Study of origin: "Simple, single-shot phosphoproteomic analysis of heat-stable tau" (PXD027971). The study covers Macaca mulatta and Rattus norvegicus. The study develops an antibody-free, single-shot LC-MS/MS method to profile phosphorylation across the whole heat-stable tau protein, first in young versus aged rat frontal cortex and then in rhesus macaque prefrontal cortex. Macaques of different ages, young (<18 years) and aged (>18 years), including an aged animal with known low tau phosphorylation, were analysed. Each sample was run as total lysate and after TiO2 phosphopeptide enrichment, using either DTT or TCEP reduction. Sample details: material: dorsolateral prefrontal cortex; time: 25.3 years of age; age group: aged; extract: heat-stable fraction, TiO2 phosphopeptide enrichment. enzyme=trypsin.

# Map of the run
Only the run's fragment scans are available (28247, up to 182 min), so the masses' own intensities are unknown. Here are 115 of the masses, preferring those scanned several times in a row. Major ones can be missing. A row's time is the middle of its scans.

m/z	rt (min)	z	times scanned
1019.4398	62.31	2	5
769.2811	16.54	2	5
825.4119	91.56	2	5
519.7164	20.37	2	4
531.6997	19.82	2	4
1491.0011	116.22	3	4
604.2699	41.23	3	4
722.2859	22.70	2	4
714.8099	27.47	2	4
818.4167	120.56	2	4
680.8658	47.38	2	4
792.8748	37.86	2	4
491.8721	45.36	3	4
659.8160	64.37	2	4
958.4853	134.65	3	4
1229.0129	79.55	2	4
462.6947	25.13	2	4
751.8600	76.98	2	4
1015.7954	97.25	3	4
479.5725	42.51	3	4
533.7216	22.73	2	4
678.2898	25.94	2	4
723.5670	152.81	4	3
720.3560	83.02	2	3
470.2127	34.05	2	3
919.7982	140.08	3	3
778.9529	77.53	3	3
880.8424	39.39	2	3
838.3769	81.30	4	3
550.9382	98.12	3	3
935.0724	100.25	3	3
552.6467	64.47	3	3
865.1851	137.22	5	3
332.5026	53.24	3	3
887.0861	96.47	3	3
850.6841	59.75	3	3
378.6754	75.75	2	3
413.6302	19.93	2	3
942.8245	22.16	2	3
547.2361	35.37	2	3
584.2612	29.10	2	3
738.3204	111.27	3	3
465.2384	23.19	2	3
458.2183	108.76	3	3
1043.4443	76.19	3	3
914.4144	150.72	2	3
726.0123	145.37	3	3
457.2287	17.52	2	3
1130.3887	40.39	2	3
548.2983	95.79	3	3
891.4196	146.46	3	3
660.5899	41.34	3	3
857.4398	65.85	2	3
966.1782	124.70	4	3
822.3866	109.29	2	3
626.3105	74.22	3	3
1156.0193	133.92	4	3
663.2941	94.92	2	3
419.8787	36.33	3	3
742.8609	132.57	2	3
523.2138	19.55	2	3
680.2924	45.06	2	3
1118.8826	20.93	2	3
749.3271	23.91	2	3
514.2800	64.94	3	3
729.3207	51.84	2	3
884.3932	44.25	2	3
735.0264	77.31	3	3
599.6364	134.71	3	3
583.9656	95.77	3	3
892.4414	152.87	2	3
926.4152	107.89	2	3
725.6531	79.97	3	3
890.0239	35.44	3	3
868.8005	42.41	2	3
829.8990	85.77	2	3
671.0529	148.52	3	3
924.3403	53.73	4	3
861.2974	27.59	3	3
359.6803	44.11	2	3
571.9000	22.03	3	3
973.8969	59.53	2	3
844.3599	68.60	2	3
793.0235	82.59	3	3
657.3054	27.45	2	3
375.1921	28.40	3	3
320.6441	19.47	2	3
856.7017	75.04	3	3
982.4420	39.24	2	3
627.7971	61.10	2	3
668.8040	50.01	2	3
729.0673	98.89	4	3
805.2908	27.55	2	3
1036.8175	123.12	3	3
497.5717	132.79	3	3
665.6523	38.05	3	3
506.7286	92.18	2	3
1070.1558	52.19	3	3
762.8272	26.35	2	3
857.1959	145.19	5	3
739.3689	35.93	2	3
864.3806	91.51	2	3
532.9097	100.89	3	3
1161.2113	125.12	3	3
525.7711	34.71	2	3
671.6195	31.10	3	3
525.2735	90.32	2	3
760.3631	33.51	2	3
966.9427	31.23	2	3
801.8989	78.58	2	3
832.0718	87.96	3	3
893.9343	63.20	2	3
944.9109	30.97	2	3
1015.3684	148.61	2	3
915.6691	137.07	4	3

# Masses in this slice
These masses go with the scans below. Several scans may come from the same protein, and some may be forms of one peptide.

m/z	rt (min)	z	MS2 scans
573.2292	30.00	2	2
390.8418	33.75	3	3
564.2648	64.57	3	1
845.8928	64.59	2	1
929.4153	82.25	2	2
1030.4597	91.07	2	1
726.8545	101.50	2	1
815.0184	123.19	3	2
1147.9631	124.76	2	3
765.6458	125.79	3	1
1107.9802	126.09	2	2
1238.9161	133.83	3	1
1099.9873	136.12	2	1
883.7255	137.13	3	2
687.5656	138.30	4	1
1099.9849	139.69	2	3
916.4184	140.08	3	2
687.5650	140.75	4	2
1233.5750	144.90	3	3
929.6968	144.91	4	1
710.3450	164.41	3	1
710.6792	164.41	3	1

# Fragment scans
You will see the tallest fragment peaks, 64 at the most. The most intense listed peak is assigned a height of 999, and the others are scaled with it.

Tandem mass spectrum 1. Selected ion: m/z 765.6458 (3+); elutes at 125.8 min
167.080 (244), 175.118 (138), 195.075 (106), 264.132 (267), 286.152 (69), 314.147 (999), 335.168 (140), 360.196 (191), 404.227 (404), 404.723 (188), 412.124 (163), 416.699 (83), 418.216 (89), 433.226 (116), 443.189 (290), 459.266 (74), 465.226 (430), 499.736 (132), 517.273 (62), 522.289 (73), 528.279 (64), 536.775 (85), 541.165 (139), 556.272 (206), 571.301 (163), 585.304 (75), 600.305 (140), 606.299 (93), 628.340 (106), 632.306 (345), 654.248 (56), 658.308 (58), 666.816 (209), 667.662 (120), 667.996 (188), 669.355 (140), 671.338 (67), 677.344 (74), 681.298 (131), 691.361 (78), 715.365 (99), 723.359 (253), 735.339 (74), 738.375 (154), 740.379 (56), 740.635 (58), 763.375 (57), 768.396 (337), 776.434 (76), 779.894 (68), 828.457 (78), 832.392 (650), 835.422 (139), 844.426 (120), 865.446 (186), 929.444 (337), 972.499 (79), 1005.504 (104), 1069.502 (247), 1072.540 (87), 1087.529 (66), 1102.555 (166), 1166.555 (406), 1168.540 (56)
Best hit: S[Phospho]PFEIIS[Phospho]PPAS[Phospho]PPEM[Oxidation]VGQR [95%]
Identified fragments: b2-H3PO4 (167.080); y1 (175.118); y2-NH3 (286.152); b3-H3PO4 (314.147); y3 (360.196); b3 (412.124); y7++ (416.699); y8-CH4SO++ (433.226); b4-H3PO4 (443.189); y4 (459.266); y8++ (465.226); y9-H3PO4++ (499.736); b4 (541.165); b5-H3PO4 (556.272); y5 (606.299); y12-H3PO4++ (632.306); b5 (654.248); b6-H3PO4 (669.355); y6-CH4SO (671.338); y12++ (681.298); y6 (735.339); y7-CH4SO (768.396); y7 (832.392); y8-CH4SO (865.446); y8 (929.444); y10-H3PO4 (1069.502); y11-H3PO4 (1166.555)

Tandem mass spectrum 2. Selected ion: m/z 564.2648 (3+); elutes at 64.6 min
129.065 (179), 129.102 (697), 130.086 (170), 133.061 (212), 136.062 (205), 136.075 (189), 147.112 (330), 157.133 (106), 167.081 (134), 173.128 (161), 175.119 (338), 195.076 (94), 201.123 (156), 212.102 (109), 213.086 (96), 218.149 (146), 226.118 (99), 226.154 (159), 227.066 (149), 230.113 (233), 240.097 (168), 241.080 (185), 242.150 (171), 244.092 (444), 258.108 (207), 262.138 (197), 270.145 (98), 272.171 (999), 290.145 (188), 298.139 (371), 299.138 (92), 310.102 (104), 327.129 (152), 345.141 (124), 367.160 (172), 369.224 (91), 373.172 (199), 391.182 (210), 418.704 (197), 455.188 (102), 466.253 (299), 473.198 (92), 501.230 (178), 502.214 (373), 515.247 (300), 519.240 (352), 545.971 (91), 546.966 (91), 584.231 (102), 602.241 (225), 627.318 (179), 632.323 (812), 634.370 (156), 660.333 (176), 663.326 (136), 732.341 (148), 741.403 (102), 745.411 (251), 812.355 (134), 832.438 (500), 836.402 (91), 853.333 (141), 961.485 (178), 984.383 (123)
Best hit: DQTQEQESLLQEDK [99%]
Identified fragments: y1-H2O (129.102); y1-NH3 (130.086); y1 (147.112); b2-NH3 (227.066); b2 (244.092); y2 (262.138); b3-H2O (327.129); b3 (345.141); y3-H2O (373.172); y3 (391.182); b4-H2O (455.188); b4 (473.198); y4-H2O (501.230); y4-NH3 (502.214); y4 (519.240); b5-H2O (584.231); b5 (602.241); y5 (632.323); y6 (745.411); y7 (832.438); y8 (961.485)

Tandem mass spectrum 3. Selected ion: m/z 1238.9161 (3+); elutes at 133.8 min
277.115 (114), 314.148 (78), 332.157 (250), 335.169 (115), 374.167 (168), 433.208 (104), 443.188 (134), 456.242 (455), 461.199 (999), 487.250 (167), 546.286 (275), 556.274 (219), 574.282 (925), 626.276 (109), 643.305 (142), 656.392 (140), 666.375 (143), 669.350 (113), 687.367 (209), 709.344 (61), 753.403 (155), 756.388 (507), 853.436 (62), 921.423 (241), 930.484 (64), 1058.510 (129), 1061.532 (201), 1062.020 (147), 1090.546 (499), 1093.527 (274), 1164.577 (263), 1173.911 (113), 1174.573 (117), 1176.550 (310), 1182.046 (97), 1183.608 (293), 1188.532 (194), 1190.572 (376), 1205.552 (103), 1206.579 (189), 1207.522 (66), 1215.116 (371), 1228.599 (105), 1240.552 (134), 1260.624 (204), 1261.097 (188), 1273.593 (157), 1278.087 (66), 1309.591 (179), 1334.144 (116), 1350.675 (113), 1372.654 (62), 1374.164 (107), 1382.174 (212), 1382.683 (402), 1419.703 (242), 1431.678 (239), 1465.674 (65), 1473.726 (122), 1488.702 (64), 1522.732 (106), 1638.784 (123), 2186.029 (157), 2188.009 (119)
Best hit: SPFEIIS[Phospho]PPAS[Phospho]PPEM[Oxidation]VGQRVPSAPGQESPIPDPK [90%]
Identified fragments: int(FE) (277.115); b3-H2O (314.148); b3 (332.157); int(PFE) (374.167); y8-NH3++ (433.208); b4-H2O (443.188); y4 (456.242); b4 (461.199); int(PFEI) (487.250); a5 (546.286); b5-H2O (556.274); b5 (574.282); y6 (666.375); b6-H2O (669.350); b6 (687.367); y7 (753.403); b7-H3PO4 (756.388); b8-H3PO4 (853.436); y18++ (930.484); y11 (1164.577); b11-H3PO4 (1188.532); y23-NH3++ (1206.579); y23++ (1215.116); b22++ (1240.552); y25++ (1334.144); y27-H3PO4++ (1382.174); y27-H3PO4++ isotope (1382.683); y14 (1419.703); y28-H3PO4++ (1465.674)

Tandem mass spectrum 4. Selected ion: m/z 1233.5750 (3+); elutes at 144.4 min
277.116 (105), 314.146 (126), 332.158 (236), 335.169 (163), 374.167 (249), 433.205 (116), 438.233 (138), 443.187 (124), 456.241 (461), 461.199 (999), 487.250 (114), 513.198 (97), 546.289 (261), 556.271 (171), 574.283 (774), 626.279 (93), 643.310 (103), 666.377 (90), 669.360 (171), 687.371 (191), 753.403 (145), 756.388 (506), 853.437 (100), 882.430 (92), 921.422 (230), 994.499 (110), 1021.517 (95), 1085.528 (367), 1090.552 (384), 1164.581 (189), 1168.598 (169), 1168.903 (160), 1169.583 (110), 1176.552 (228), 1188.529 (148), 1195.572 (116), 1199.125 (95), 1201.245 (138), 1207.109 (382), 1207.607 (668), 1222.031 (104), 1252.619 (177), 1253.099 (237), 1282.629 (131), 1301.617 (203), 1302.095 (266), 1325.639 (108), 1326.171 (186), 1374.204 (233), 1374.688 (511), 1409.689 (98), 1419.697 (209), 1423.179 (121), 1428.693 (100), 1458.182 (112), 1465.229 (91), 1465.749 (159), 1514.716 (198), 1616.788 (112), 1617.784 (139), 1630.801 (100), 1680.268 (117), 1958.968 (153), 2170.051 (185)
Compared with scan 3, this peptide measures about 16.02 Da lighter. Shared peaks include that scan's b4, b5, b6, y4, y6, y7, y11 and y14. Moved by the same mass, divided by the ion's charge: scan 3's y23++ to 1207.109.
Best hit: SPFEIIS[Phospho]PPAS[Phospho]PPEMVGQRVPSAPGQESPIPDPK [90%]
Identified fragments: int(FE) (277.116); b3-H2O (314.146); b3 (332.158); int(PFE) (374.167); a4 (433.205); y4-H2O (438.233); b4-H2O (443.187); y4 (456.241); b4 (461.199); int(PFEI) (487.250); a5 (546.289); b5-H2O (556.271); b5 (574.283); y6 (666.377); b6-H2O (669.360); b6 (687.371); y7 (753.403); b7-H3PO4 (756.388); b8-H3PO4 (853.437); y11 (1164.581); b11-H3PO4 (1188.529); y23++ (1207.109); y23++ isotope (1207.607); y14 (1419.697); y27++ (1423.179)

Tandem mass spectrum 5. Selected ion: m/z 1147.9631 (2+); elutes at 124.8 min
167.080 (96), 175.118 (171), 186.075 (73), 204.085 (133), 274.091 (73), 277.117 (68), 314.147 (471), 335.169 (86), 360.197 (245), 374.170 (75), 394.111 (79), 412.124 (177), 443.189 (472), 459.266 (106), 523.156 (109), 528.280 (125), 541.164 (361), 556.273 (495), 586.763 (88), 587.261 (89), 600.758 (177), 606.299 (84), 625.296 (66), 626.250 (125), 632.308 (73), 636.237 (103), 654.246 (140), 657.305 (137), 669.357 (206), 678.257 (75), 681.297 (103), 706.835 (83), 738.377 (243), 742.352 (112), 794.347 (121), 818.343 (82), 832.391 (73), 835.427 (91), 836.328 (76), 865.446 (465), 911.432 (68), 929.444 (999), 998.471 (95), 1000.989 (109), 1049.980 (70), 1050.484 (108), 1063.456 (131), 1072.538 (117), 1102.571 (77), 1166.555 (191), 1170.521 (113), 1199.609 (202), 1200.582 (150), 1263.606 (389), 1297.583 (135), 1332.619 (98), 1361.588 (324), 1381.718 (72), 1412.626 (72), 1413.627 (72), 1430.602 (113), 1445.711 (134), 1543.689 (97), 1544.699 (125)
Same neutral mass as scan 1, at another charge. The peaks in common include that scan's b5, y1, y3, y4, y5, y7, y8 and y12++.
Best hit: S[Phospho]PFEIIS[Phospho]PPAS[Phospho]PPEM[Oxidation]VGQR [95%]
Identified fragments: b2-H3PO4 (167.080); y1 (175.118); int(FE) (277.117); b3-H3PO4 (314.147); y3 (360.197); int(PFE) (374.170); b3-H2O (394.111); b3 (412.124); b4-H3PO4 (443.189); y4 (459.266); b4-H2O (523.156); b4 (541.164); b5-H3PO4 (556.273); y5 (606.299); a5 (626.250); y12-H3PO4++ (632.308); b5-H2O (636.237); b5 (654.246); b6-H3PO4 (669.357); y12++ (681.297); y7 (832.391); y8-CH4SO (865.446); y8-H2O (911.432); y8 (929.444); y9-H3PO4 (998.471); y11-H3PO4 (1166.555); y12-H3PO4 (1263.606); y12-CH4SO (1297.583); y12 (1361.588); y13-H3PO4 (1430.602); y14-H3PO4 (1543.689); y14-H3PO4 isotope (1544.699)

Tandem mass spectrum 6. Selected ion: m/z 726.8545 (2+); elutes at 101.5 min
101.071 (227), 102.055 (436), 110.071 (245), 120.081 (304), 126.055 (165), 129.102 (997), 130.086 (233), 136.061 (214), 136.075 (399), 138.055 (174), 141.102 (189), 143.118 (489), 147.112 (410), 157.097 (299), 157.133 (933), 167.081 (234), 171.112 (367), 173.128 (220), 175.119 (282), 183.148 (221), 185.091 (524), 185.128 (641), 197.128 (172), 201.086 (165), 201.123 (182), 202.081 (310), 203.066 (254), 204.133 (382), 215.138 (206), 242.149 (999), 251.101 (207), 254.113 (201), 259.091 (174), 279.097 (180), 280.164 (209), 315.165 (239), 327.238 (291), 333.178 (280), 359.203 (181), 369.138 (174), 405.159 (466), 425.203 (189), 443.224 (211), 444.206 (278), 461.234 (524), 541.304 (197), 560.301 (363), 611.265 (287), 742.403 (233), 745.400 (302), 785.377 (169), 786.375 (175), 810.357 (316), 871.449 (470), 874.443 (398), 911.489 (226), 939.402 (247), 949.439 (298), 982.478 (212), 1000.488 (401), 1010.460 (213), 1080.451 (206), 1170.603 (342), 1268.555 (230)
Best hit: ALGLEES[Phospho]LVQEGK [99%]
Identified fragments: immonium Q (101.071); immonium E (102.055); y1-H2O (129.102); y1-NH3 (130.086); y1 (147.112); a2 (157.133); b2 (185.128); y2 (204.133); b3 (242.149); y3-H2O (315.165); y3 (333.178); y4-H2O (443.224); y4-NH3 (444.206); y4 (461.234); y5 (560.301); y7-H3PO4 (742.403); y8-H3PO4 (871.449); y9-H3PO4 (1000.488); y9-H2O (1080.451); y11-H3PO4 (1170.603)

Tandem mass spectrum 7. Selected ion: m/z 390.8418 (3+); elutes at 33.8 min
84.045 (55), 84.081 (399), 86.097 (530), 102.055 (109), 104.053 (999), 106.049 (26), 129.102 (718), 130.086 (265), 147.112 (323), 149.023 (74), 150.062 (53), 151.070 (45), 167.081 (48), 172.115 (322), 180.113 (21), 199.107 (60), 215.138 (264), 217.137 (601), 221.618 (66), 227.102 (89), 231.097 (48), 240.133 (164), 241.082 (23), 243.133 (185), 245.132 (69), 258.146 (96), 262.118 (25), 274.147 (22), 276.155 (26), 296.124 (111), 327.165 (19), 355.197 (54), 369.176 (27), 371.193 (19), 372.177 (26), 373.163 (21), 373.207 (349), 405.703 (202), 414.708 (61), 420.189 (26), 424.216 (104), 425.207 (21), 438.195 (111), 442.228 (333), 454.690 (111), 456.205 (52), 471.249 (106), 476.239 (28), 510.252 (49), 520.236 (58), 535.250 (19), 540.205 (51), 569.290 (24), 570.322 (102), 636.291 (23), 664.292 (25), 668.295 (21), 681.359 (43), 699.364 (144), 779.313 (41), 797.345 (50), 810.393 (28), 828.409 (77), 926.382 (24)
Best hit: MLEEKS[Phospho]PEK [99%]
Identified fragments: immonium E-H2O (84.045); immonium K-NH3 (84.081); immonium L/I (86.097); immonium E (102.055); immonium M (104.053); y1-H2O (129.102); y1-NH3 (130.086); y1 (147.112); int(PE-CO) (199.107); int(LE-CO) (215.138); a2 (217.137); y4-H3PO4++ (221.618); int(PE) (227.102); int(LE) (243.133); b2 (245.132); y2-H2O (258.146); y2 (276.155); y3-H2O (355.197); int(LEE) (372.177); y3 (373.207); y7-H3PO4++ (414.708); y4-H3PO4 (442.228); y7-H2O++ (454.690); y8-H3PO4++ (471.249); y8++ (520.236); y4 (540.205); y5-H3PO4 (570.322); y5 (668.295); y6-H3PO4 (699.364); y6 (797.345); y7-H3PO4 (828.409); y7 (926.382)

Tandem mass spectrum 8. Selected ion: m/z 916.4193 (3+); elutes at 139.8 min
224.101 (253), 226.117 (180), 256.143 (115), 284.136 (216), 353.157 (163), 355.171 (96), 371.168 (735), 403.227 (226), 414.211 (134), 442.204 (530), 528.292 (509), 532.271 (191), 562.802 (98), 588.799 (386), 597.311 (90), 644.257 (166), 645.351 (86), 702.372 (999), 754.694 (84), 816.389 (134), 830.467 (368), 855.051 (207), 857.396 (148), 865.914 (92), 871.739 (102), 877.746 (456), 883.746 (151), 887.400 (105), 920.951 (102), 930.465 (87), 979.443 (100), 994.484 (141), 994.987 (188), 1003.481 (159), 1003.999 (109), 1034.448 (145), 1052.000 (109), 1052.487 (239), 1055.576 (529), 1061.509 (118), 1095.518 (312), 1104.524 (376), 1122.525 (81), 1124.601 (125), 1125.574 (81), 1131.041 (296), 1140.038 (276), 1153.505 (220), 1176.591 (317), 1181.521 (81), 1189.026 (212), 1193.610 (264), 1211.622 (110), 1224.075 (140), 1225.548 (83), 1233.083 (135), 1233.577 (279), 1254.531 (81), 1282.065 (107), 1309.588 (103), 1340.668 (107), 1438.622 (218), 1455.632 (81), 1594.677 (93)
Best hit: SPWASDFKDFQESS[Phospho]PQKGLEVER [98%]
Identified fragments: int(PQ) (226.117); int(PW-CO) (256.143); int(PW) (284.136); b3-H2O (353.157); int(PWA) (355.171); b3 (371.168); y3 (403.227); a4 (414.211); b4 (442.204); y9++ (528.292); y4 (532.271); y10-H3PO4++ (562.802); b6 (644.257); y5 (645.351); y6 (702.372); y7 (830.467); y21+++ (855.051); y14++ (857.396); y15-H3PO4++ (865.914); prec-H3PO4+++ (883.746); y22+++ (887.400); y17-H3PO4++ (1003.481); b9 (1034.448); y17++ (1052.487); y9 (1055.576); y19-H3PO4++ (1104.524); y10-H3PO4 (1124.601); y20-H3PO4++ (1140.038); y19++ (1153.505); b10 (1181.521); y20++ (1189.026); y11-H3PO4 (1211.622); y21-H3PO4++ (1233.083); y21-H3PO4++ isotope (1233.577); y21++ (1282.065); b11 (1309.588); y12-H3PO4 (1340.668); b12 (1438.622); b14-H3PO4 (1594.677)

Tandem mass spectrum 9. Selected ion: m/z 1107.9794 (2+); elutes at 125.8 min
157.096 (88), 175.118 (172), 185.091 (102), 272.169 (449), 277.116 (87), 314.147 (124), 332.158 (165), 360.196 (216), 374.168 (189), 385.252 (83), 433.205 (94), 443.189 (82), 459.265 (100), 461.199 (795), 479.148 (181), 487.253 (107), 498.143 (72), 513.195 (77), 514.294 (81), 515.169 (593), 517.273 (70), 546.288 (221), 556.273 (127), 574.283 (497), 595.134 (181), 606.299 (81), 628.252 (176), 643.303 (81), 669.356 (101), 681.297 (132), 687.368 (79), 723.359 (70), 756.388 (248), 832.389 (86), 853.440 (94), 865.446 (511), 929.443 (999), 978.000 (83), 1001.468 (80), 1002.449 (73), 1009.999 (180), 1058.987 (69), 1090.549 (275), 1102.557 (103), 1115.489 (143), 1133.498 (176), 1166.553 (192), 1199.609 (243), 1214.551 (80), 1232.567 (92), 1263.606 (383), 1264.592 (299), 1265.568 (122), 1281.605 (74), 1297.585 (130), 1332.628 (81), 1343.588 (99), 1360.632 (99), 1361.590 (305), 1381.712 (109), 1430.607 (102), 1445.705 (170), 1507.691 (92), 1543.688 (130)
Relative to scan 5, the neutral mass is about 79.97 Da lighter. Shared peaks include that scan's y1, y3, y4, y5, y7, y8, y12 and y12++. Shifted by that mass: that scan's b3 to 332.158, b4 to 461.199, b5 to 574.283.
Best hit: SPFEIIS[Phospho]PPAS[Phospho]PPEM[Oxidation]VGQR [99%]
Identified fragments: a2 (157.096); y1 (175.118); b2 (185.091); int(FE) (277.116); b3-H2O (314.147); b3 (332.158); y3 (360.196); int(PFE) (374.168); a4 (433.205); b4-H2O (443.189); y4 (459.265); b4 (461.199); int(PFEI) (487.253); a5 (546.288); b5-H2O (556.273); b5 (574.283); y5 (606.299); b6-H2O (669.356); y12++ (681.297); b6 (687.368); b7-H3PO4 (756.388); y7 (832.389); b8-H3PO4 (853.440); y8-CH4SO (865.446); y8 (929.443); prec-H3PO4++ (1058.987); y11-H3PO4 (1166.553); y12-H3PO4 (1263.606); y12-CH4SO (1297.585); y12 (1361.590); y13-H3PO4 (1430.607); y14-H3PO4 (1543.688)

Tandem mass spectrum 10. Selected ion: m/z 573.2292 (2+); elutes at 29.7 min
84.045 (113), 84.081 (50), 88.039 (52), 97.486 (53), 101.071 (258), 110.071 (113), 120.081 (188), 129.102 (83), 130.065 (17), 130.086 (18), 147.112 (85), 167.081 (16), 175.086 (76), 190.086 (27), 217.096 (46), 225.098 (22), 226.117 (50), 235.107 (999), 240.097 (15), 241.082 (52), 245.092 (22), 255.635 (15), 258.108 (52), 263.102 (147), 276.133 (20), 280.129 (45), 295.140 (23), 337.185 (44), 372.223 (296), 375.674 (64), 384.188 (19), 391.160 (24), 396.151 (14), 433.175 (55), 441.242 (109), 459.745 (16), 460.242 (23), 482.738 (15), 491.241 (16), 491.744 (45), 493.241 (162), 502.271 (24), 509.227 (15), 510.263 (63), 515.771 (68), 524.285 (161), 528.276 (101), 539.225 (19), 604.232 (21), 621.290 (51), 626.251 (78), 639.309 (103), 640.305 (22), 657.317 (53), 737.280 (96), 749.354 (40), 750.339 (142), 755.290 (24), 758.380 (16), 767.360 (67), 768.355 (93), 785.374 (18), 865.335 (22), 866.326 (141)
Best hit: DFQESS[Phospho]PQK [98%]
Identified fragments: immonium E-H2O (84.045); immonium K-NH3 (84.081); a1 (88.039); immonium Q (101.071); immonium F (120.081); y1-H2O (129.102); y1-NH3 (130.086); y1 (147.112); int(PQ) (226.117); a2 (235.107); int(QE-H2O) (240.097); b2-H2O (245.092); int(QE) (258.108); b2 (263.102); int(FQ) (276.133); y3 (372.223); b3 (391.160); y7-H2O++ (433.175); y4-H3PO4 (441.242); y5-H3PO4 (528.276); y4 (539.225); y5 (626.251); y6-H3PO4 (657.317); y6-H2O (737.280); y6 (755.290); y7-H3PO4 (785.374); y7-H2O (865.335); y7-NH3 (866.326)

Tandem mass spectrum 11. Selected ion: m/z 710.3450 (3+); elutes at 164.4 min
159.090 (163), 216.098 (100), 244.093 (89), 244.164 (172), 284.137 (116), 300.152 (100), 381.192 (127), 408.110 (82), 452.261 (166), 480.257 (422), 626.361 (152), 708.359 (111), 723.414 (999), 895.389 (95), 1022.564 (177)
Best hit: NEPTT[Phospho]PSWLADIPPWVPK at M+1 [50%]; or NEPTTPS[Phospho]WLADIPPWVPK at M+1 [25%]; or NEPT[Phospho]TPSWLADIPPWVPK at M+1 [15%]
Localization is not certain.
Identified fragments, taking the likeliest candidate: immonium W (159.090); a2 (216.098); b2 (244.093); y2 (244.164); int(PW) (284.137); int(LAD) (300.152); int(PPW) (381.192); int(PPWV) (480.257); y5 (626.361); y6 (723.414); b8-H3PO4 (895.389); y9 (1022.564)

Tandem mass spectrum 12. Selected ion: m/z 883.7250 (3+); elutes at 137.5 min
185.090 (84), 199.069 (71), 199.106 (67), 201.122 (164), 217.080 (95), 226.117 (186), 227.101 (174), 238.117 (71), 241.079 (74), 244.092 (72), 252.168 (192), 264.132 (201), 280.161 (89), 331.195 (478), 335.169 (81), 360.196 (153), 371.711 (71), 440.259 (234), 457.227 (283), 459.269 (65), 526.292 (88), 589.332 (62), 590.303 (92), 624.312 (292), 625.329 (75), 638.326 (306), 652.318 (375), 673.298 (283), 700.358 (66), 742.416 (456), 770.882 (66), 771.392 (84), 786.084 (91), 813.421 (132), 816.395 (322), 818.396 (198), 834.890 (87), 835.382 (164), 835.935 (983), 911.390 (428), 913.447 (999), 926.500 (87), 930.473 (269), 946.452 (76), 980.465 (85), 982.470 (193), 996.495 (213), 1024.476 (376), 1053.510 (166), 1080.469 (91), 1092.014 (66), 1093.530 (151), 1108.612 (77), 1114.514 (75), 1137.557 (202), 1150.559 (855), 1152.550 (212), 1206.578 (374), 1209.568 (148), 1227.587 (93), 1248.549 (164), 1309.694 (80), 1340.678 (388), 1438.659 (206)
Best hit: LTRS[Phospho]PFEIIS[Phospho]PPAS[Phospho]PPEMVGQR [90%]; or LT[Phospho]RSPFEIIS[Phospho]PPAS[Phospho]PPEMVGQR [10%]
Localization is not certain.
Identified fragments, taking the likeliest candidate: int(PE-CO) (199.106); int(PE) (227.101); y3 (360.196); b4-H3PO4 (440.259); y8++ (457.227); y4 (459.269); y5 (590.303); y12-H3PO4++ (624.312); b11-H3PO4++ (652.318); y12++ (673.298); b7-H3PO4 (813.421); y7 (816.395); b7 (911.390); y8 (913.447); b8-H3PO4 (926.500); y9-H3PO4 (982.470); b8 (1024.476); y10-H3PO4 (1053.510); b9 (1137.557); y11-H3PO4 (1150.559); b10-H3PO4 (1206.578); y11 (1248.549)

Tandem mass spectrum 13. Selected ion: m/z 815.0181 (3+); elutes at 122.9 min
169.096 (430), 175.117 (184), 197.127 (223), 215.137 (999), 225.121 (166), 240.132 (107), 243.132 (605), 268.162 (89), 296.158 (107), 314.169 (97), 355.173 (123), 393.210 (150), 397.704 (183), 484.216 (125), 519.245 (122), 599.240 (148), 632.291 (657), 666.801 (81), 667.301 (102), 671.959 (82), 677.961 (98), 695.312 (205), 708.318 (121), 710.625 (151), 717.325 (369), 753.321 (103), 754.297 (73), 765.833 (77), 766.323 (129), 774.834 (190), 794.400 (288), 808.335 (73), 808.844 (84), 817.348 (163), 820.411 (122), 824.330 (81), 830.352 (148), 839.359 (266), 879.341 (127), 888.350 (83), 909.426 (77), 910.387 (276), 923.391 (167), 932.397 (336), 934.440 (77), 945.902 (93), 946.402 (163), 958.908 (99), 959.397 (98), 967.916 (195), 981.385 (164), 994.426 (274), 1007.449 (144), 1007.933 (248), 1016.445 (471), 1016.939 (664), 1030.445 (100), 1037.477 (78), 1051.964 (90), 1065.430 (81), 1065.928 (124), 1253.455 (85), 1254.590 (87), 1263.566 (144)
Best hit: ELAPAWEDTS[Phospho]PEQDNRYWR [98%]
Identified fragments: int(AP) (169.096); y1 (175.117); a2 (215.137); b2-H2O (225.121); int(APA) (240.132); b2 (243.132); b3-H2O (296.158); b3 (314.169); int(PAW) (355.173); b4-H2O (393.210); y5++ (397.704); int(PAWE) (484.216); y7++ (519.245); int(PAWED) (599.240); y9++ (632.291); y10-H3PO4++ (666.801); y10-H3PO4++ isotope (667.301); y16+++ (710.625); y11-H3PO4++ (717.325); y12-H3PO4++ (774.834); y5 (794.400); y13-H3PO4++ (839.359); y13-H2O++ (879.341); y13++ (888.350); y6 (909.426); y14-H3PO4++ (932.397); y15-H3PO4++ (967.916); y14++ (981.385); y16-H3PO4++ (1016.445); y16-H3PO4++ isotope (1016.939); y7 (1037.477); y17-H3PO4++ (1051.964); y16++ (1065.430); y16++ isotope (1065.928); y9 (1263.566)

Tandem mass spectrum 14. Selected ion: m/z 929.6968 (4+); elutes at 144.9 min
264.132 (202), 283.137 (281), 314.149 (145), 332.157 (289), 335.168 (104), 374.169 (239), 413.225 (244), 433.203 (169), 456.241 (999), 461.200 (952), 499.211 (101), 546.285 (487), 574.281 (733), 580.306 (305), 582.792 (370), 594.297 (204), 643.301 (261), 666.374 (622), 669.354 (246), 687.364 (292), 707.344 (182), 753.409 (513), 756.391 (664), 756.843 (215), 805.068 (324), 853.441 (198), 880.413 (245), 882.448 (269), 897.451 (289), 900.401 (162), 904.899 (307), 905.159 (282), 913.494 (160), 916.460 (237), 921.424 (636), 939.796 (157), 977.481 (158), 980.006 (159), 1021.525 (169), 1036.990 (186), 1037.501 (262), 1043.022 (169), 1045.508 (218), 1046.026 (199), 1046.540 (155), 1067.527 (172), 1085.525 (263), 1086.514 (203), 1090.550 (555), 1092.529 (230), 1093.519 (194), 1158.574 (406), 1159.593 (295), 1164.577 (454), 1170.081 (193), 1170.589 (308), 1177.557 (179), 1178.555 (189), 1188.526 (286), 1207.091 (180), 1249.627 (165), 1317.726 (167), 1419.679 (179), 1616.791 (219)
Best hit: SPFEIIS[Phospho]PPAS[Phospho]PPEM[Oxidation]VGQRVPSAPGQESPIPDPK at M+1 [90%]
Identified fragments: int(PGQ) (283.137); b3-H2O (314.149); b3 (332.157); int(PFE) (374.169); a4 (433.203); y4 (456.241); b4 (461.200); int(PGQES) (499.211); a5 (546.285); b5 (574.281); y11++ (582.792); y6 (666.374); b6-H2O (669.354); b6 (687.364); y7 (753.409); b7-H3PO4 (756.391); b8-H3PO4 (853.441); y8 (882.448); y19++ (980.006); b10-H3PO4 (1021.525); y10 (1067.527); y11 (1164.577); b11-H3PO4 (1188.526)

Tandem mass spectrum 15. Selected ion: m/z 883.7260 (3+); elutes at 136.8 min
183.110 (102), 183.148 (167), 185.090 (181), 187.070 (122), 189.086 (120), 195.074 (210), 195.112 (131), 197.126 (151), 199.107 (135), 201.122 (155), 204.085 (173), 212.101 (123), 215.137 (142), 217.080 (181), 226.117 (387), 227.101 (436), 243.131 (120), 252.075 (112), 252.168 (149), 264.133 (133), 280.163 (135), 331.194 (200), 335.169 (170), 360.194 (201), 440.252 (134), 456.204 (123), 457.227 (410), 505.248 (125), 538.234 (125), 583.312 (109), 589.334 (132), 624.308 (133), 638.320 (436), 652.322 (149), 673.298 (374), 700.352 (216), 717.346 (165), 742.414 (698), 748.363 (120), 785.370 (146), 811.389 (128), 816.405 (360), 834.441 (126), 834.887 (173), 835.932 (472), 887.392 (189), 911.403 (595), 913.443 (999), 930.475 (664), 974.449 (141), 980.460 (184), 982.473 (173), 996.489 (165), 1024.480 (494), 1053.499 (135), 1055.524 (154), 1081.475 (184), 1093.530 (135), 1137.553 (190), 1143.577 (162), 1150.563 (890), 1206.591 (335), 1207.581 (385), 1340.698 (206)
Same precursor as scan 12. Recurring here: that scan's b7, b8, b9, y3, y7, y8, y8++ and y12++.
Best hit: LTRS[Phospho]PFEIIS[Phospho]PPAS[Phospho]PPEMVGQR [85%]; or LT[Phospho]RSPFEIIS[Phospho]PPAS[Phospho]PPEMVGQR [10%]
Localization is not certain.
Identified fragments, taking the likeliest candidate: b2-H2O (197.126); b2 (215.137); y3 (360.194); b4-H3PO4 (440.252); b7++ (456.204); y8++ (457.227); b4 (538.234); y12-H3PO4++ (624.308); b11-H3PO4++ (652.322); y12++ (673.298); b13++ (785.370); y7 (816.405); b7 (911.403); y8 (913.443); y9-H3PO4 (982.473); a8 (996.489); b8 (1024.480); y10-H3PO4 (1053.499); b9 (1137.553); y11-H3PO4 (1150.563); b10-H3PO4 (1206.591)

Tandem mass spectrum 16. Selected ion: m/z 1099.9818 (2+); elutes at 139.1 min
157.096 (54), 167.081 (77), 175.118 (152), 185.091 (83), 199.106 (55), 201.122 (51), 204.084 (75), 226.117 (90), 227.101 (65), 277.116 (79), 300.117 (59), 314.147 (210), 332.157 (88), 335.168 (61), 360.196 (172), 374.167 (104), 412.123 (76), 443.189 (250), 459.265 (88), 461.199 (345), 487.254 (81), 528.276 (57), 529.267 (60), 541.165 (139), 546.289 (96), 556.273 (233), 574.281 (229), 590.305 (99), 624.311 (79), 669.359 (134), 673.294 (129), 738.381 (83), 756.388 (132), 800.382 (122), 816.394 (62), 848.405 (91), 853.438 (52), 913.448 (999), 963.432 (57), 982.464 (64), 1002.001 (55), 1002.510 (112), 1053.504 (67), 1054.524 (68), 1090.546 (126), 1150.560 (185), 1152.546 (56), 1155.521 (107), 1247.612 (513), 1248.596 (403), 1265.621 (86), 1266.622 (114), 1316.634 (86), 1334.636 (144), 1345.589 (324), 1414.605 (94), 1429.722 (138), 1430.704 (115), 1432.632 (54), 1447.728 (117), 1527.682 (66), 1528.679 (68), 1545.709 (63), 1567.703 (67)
Compared with scan 9, the neutral mass is about 16.00 Da lighter. The peaks in common include scan 9's y1, y3 and y4. Shifted by that mass, divided by the ion's charge: scan 9's y5 to 590.305, y7 to 816.394, y8 to 913.448, y12 to 1345.589, y12++ to 673.294.
Best hit: S[Phospho]PFEIISPPAS[Phospho]PPEMVGQR [90%]; or SPFEIIS[Phospho]PPAS[Phospho]PPEMVGQR [5%]
Localization is not certain.
Identified fragments, taking the likeliest candidate: int(VG) (157.096); b2-H3PO4 (167.081); y1 (175.118); int(SP) (185.091); int(PE-CO) (199.106); int(IS) (201.122); int(PE) (227.101); int(FE) (277.116); b3-H3PO4 (314.147); y3 (360.196); int(PFE) (374.167); b3 (412.123); b4-H3PO4 (443.189); y4 (459.265); int(PFEI) (487.254); b4 (541.165); b5-H3PO4 (556.273); y5 (590.305); y12-H3PO4++ (624.311); b6-H3PO4 (669.359); y12++ (673.294); b7-H3PO4 (756.388); y7 (816.394); b8-H3PO4 (853.438); y8 (913.448); y9-H3PO4 (982.464); y10-H3PO4 (1053.504); y11-H3PO4 (1150.560); y12-H3PO4 (1247.612); y13-H3PO4 (1334.636); y12 (1345.589); y13-H2O (1414.605); y13 (1432.632); y14-H3PO4 (1447.728); y14-H2O (1527.682); y14-NH3 (1528.679); y14 (1545.709)

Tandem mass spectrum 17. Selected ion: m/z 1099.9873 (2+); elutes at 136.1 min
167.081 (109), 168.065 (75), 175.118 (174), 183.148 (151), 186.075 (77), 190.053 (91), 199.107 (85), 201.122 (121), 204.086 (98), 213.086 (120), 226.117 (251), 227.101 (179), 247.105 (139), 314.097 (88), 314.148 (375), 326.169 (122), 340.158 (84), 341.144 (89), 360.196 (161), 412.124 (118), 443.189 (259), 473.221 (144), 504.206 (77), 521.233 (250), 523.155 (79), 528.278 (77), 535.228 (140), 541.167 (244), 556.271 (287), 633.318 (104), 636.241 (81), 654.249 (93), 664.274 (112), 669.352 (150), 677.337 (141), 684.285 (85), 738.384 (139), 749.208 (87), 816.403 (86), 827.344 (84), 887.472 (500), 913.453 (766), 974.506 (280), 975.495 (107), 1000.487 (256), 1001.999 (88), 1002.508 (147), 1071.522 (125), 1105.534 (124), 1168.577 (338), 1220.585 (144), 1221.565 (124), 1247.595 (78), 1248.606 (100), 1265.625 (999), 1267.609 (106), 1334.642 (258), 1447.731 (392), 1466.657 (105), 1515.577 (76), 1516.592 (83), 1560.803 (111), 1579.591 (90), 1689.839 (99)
The same precursor as scan 16, but 3 min earlier. A modification may sit on another residue here, which would move the fragments between the two sites. The peaks in common include that scan's b3, b4, y1, y3, y7 and y8.
Best hit: S[Phospho]PFEIIS[Phospho]PPASPPEMVGQR [99%]
Identified fragments: b2-H3PO4 (167.081); y1 (175.118); int(PE-CO) (199.107); int(PE) (227.101); b3-H3PO4 (314.148); y3 (360.196); b3 (412.124); b4-H3PO4 (443.189); b4-H2O (523.155); b4 (541.167); b5-H3PO4 (556.271); y12++ (633.318); b5-H2O (636.241); b5 (654.249); b6-H3PO4 (669.352); y7 (816.403); y8 (913.453); y9 (1000.487); y10 (1071.522); y11 (1168.577); y12-NH3 (1248.606); y12 (1265.625); y13-H3PO4 (1334.642); y14-H3PO4 (1447.731); y15-H3PO4 (1560.803); y16-H3PO4 (1689.839)

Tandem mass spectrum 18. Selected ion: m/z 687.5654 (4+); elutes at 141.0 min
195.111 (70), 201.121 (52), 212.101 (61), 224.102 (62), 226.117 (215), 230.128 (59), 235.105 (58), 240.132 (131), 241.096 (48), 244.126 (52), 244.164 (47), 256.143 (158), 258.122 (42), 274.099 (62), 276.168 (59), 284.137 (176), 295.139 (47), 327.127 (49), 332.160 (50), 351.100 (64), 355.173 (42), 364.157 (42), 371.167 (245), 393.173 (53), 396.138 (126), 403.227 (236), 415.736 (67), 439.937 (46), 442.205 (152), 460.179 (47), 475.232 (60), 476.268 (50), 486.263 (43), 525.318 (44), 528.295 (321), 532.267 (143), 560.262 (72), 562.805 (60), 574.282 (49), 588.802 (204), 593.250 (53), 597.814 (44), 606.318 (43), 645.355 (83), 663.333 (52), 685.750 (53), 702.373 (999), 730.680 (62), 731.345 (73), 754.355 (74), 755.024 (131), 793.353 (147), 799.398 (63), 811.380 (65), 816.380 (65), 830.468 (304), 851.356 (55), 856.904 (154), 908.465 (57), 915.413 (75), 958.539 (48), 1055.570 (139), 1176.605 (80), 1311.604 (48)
The same neutral mass as scan 8, at another charge. The peaks in common include scan 8's b4, y3, y4, y5, y6, y7, y9 and y9++.
Best hit: SPWASDFKDFQESS[Phospho]PQKGLEVER [95%]; or SPWASDFKDFQES[Phospho]SPQKGLEVER [5%]
Localization is not certain.
Identified fragments, taking the likeliest candidate: int(PQ) (226.117); int(KD) (244.126); int(PW-CO) (256.143); y4-NH3++ (258.122); int(ASD) (274.099); int(FK) (276.168); int(PW) (284.137); int(PWA) (355.173); b3 (371.167); y3 (403.227); y7++ (415.736); b4 (442.205); int(WASD) (460.179); y9++ (528.295); y4 (532.267); y10-H3PO4++ (562.805); y11-H3PO4++ (606.318); y5 (645.355); y6 (702.373); y7 (830.468); y8 (958.539); y9 (1055.570)

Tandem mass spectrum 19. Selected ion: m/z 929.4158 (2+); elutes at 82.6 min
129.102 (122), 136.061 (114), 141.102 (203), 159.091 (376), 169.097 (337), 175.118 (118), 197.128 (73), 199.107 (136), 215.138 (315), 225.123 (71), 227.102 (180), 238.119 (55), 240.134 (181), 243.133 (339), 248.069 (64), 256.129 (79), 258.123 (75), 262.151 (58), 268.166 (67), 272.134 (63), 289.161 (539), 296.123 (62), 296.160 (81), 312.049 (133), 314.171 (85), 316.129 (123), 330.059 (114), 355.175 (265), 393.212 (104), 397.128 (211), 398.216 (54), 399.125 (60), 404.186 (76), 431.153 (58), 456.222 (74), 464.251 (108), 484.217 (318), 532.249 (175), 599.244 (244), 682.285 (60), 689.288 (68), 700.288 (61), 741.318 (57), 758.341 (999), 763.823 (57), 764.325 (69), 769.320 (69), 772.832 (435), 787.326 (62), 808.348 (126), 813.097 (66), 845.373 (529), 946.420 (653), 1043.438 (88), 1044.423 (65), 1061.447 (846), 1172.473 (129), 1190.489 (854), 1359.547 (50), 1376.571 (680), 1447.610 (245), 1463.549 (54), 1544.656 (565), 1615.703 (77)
Relative to scan 13, the neutral mass is about 585.22 Da lighter. Recurring here: scan 13's b2, b3 and y1. Moved by the same mass, divided by the ion's charge: that scan's y16++ to 772.832 (y13++ here).
Best hit: ELAPAWEDTSPEQDNR [99%]
Identified fragments: int(AP-CO) (141.102); immonium W (159.091); int(AP) (169.097); y1 (175.118); int(PE-CO) (199.107); a2 (215.138); b2-H2O (225.123); int(PE) (227.102); int(APA) (240.134); b2 (243.133); int(AW) (258.123); y2-NH3 (272.134); y2 (289.161); b3-H2O (296.160); b3 (314.171); int(WE) (316.129); int(PAW) (355.175); b4-H2O (393.212); y3 (404.186); int(WED) (431.153); b5-H2O (464.251); int(PAWE) (484.217); y4 (532.249); int(PAWED) (599.244); int(PAWEDT) (700.288); y6-NH3 (741.318); y6 (758.341); y13-H2O++ (763.823); y13-NH3++ (764.325); y13++ (772.832); y14++ (808.348); y7 (845.373); y8 (946.420); y9-H2O (1043.438); y9-NH3 (1044.423); y9 (1061.447); y10-H2O (1172.473); y10 (1190.489); y11-NH3 (1359.547); y11 (1376.571); y12 (1447.610); y13 (1544.656); y14 (1615.703)

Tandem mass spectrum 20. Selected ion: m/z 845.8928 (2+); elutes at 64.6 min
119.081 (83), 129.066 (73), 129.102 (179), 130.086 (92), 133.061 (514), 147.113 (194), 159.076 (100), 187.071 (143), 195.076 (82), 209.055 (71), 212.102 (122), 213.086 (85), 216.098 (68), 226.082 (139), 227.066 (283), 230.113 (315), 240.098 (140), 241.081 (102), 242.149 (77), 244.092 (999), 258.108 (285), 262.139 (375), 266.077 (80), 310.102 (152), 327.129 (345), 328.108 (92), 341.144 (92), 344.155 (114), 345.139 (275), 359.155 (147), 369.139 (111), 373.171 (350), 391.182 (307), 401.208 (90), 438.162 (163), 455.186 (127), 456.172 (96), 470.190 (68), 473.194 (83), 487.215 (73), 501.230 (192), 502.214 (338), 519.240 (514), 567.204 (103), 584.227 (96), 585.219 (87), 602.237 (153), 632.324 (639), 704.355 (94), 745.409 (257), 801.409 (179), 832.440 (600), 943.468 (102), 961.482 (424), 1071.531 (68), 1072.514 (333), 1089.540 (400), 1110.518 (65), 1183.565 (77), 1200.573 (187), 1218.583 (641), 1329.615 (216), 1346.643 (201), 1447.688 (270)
Same neutral mass as scan 2, at another charge and at about the same time. Shared peaks include that scan's y1, y2, y3, y4, y5, y6, y7 and y8.
Best hit: DQTQEQESLLQEDK [99%]
Identified fragments: y1-H2O (129.102); y1-NH3 (130.086); y1 (147.113); int(QT-H2O) (212.102); a2 (216.098); b2-H2O (226.082); b2-NH3 (227.066); int(QT) (230.113); int(QE-H2O) (240.098); int(LQ) (242.149); b2 (244.092); int(QE) (258.108); y2 (262.139); b3-H2O (327.129); int(TQE-H2O) (341.144); b3 (345.139); int(TQE) (359.155); y3-H2O (373.171); y3 (391.182); b4-H2O (455.186); b4-NH3 (456.172); b4 (473.194); int(QTQE) (487.215); y4-H2O (501.230); y4-NH3 (502.214); y4 (519.240); b5-H2O (584.227); b5-NH3 (585.219); b5 (602.237); y5 (632.324); y6 (745.409); y7 (832.440); y8-H2O (943.468); y8 (961.482); y9-H2O (1071.531); y9-NH3 (1072.514); y9 (1089.540); y10-H2O (1200.573); y10 (1218.583); y11-NH3 (1329.615); y11 (1346.643); y12 (1447.688)

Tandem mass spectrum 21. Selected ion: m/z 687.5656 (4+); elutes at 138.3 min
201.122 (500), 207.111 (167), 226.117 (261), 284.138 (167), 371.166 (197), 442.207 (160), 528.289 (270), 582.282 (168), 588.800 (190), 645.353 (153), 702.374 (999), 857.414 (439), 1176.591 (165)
Best hit: SPWASDFKDFQESS[Phospho]PQKGLEVER [40%]; or SPWASDFKDFQES[Phospho]SPQKGLEVER [15%]
Localization is not certain.
Identified fragments, taking the likeliest candidate: int(PQ) (226.117); int(PW) (284.138); b3 (371.166); b4 (442.207); y9++ (528.289); y5 (645.353); y6 (702.374)

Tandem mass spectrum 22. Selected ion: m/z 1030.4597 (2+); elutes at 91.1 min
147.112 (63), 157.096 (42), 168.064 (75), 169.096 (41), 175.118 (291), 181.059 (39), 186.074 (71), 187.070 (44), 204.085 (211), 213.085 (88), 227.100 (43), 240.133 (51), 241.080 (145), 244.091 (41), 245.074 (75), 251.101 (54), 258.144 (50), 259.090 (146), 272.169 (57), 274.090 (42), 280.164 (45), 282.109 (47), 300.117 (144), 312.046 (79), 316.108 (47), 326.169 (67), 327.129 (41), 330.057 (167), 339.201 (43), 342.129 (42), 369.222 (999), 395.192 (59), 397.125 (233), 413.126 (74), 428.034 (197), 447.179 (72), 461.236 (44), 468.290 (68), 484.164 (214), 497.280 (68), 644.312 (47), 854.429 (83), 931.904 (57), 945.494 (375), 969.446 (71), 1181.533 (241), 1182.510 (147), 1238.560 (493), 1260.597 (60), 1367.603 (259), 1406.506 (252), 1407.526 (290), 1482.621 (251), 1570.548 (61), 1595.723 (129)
Best hit: ESTFLDEGPDDEQEVPPR [99%]
Identified fragments: y1 (175.118); int(EG) (187.070); int(PD) (213.085); int(DE) (245.074); y2 (272.169); b3-H2O (300.117); int(EVP) (326.169); y3 (369.222); b4-H2O (447.179); y4 (468.290); y7 (854.429); y8 (969.446); y10 (1181.533); y11 (1238.560); y12 (1367.603); y13 (1482.621)

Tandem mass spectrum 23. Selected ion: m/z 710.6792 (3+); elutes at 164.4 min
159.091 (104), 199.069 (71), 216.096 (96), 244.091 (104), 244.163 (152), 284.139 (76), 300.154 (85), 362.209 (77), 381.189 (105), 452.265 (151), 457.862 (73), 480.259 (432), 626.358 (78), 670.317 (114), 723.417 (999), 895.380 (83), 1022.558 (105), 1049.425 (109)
Best hit: NEPTT[Phospho]PSWLADIPPWVPK at M+2 [50%]; or NEPTTPS[Phospho]WLADIPPWVPK at M+2 [25%]; or NEPT[Phospho]TPSWLADIPPWVPK at M+2 [15%]
Localization is not certain.
Identified fragments, taking the likeliest candidate: immonium W (159.091); a2 (216.096); b2 (244.091); y2 (244.163); int(PW) (284.139); int(LAD) (300.154); y6++ (362.209); int(PPW) (381.189); int(PPWV) (480.259); y5 (626.358); int(PSWLAD) (670.317); y6 (723.417); b8-H3PO4 (895.380); y9 (1022.558)

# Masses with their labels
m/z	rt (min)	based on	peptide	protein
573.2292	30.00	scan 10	DFQESS[Phospho]PQK	Microtubule associated protein 1A (G7MX09)
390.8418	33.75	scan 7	MLEEKS[Phospho]PEK	Microtubule associated protein 1A (G7MX09)
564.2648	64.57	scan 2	DQTQEQESLLQEDK	Microtubule associated protein 1A (G7MX09)
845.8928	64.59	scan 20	DQTQEQESLLQEDK	Microtubule associated protein 1A (G7MX09)
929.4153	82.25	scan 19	ELAPAWEDTSPEQDNR	Microtubule associated protein 1A (G7MX09)
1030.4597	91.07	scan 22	ESTFLDEGPDDEQEVPPR	Microtubule associated protein 1A (G7MX09)
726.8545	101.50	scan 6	ALGLEES[Phospho]LVQEGK	Microtubule associated protein 1A (G7MX09)
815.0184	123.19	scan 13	ELAPAWEDTS[Phospho]PEQDNRYWR	Microtubule associated protein 1A (G7MX09)
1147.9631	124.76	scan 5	S[Phospho]PFEIIS[Phospho]PPAS[Phospho]PPEM[Oxidation]VGQR	Microtubule associated protein 1A (G7MX09)
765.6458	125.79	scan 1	S[Phospho]PFEIIS[Phospho]PPAS[Phospho]PPEM[Oxidation]VGQR	Microtubule associated protein 1A (G7MX09)
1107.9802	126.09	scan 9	SPFEIIS[Phospho]PPAS[Phospho]PPEM[Oxidation]VGQR	Microtubule associated protein 1A (G7MX09)
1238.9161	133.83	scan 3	SPFEIIS[Phospho]PPAS[Phospho]PPEM[Oxidation]VGQRVPSAPGQESPIPDPK	Microtubule associated protein 1A (G7MX09)
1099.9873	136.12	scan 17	S[Phospho]PFEIIS[Phospho]PPASPPEMVGQR	Microtubule associated protein 1A (G7MX09)
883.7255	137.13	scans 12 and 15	LTRS[Phospho]PFEIIS[Phospho]PPAS[Phospho]PPEMVGQR (site uncertain)	Microtubule associated protein 1A (G7MX09)
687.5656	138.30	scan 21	SPWASDFKDFQESS[Phospho]PQKGLEVER (only a guess)	Microtubule associated protein 1A (G7MX09), if the peptide is right
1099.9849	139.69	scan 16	S[Phospho]PFEIISPPAS[Phospho]PPEMVGQR (site uncertain)	Microtubule associated protein 1A (G7MX09)
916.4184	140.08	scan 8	SPWASDFKDFQESS[Phospho]PQKGLEVER	Microtubule associated protein 1A (G7MX09)
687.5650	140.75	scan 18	SPWASDFKDFQESS[Phospho]PQKGLEVER (site uncertain)	Microtubule associated protein 1A (G7MX09)
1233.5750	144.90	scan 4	SPFEIIS[Phospho]PPAS[Phospho]PPEMVGQRVPSAPGQESPIPDPK	Microtubule associated protein 1A (G7MX09)
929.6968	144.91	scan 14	SPFEIIS[Phospho]PPAS[Phospho]PPEM[Oxidation]VGQRVPSAPGQESPIPDPK at M+1	Microtubule associated protein 1A (G7MX09)
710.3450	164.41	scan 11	NEPTT[Phospho]PSWLADIPPWVPK at M+1 (site uncertain)	Microtubule associated protein 1A (G7MX09)
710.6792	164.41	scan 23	NEPTT[Phospho]PSWLADIPPWVPK at M+2 (site uncertain)	Microtubule associated protein 1A (G7MX09)

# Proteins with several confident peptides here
- Scans 1, 2, 3, 4, 5, 6, 7, 8, 9, 10, 11, 12, 13, 14, 15, 16, 17, 18, 19, 20, 22 and 23: 12 peptides of Microtubule associated protein 1A (EGK_17426, G7MX09). These scans cover residues 1857-1870, 1876-1884, 1901-1913, 1947-1965, 2007-2024, 2030-2052, 2069-2105 and 2112-2129 of its 2992 residues. Scan 21 may belong here too.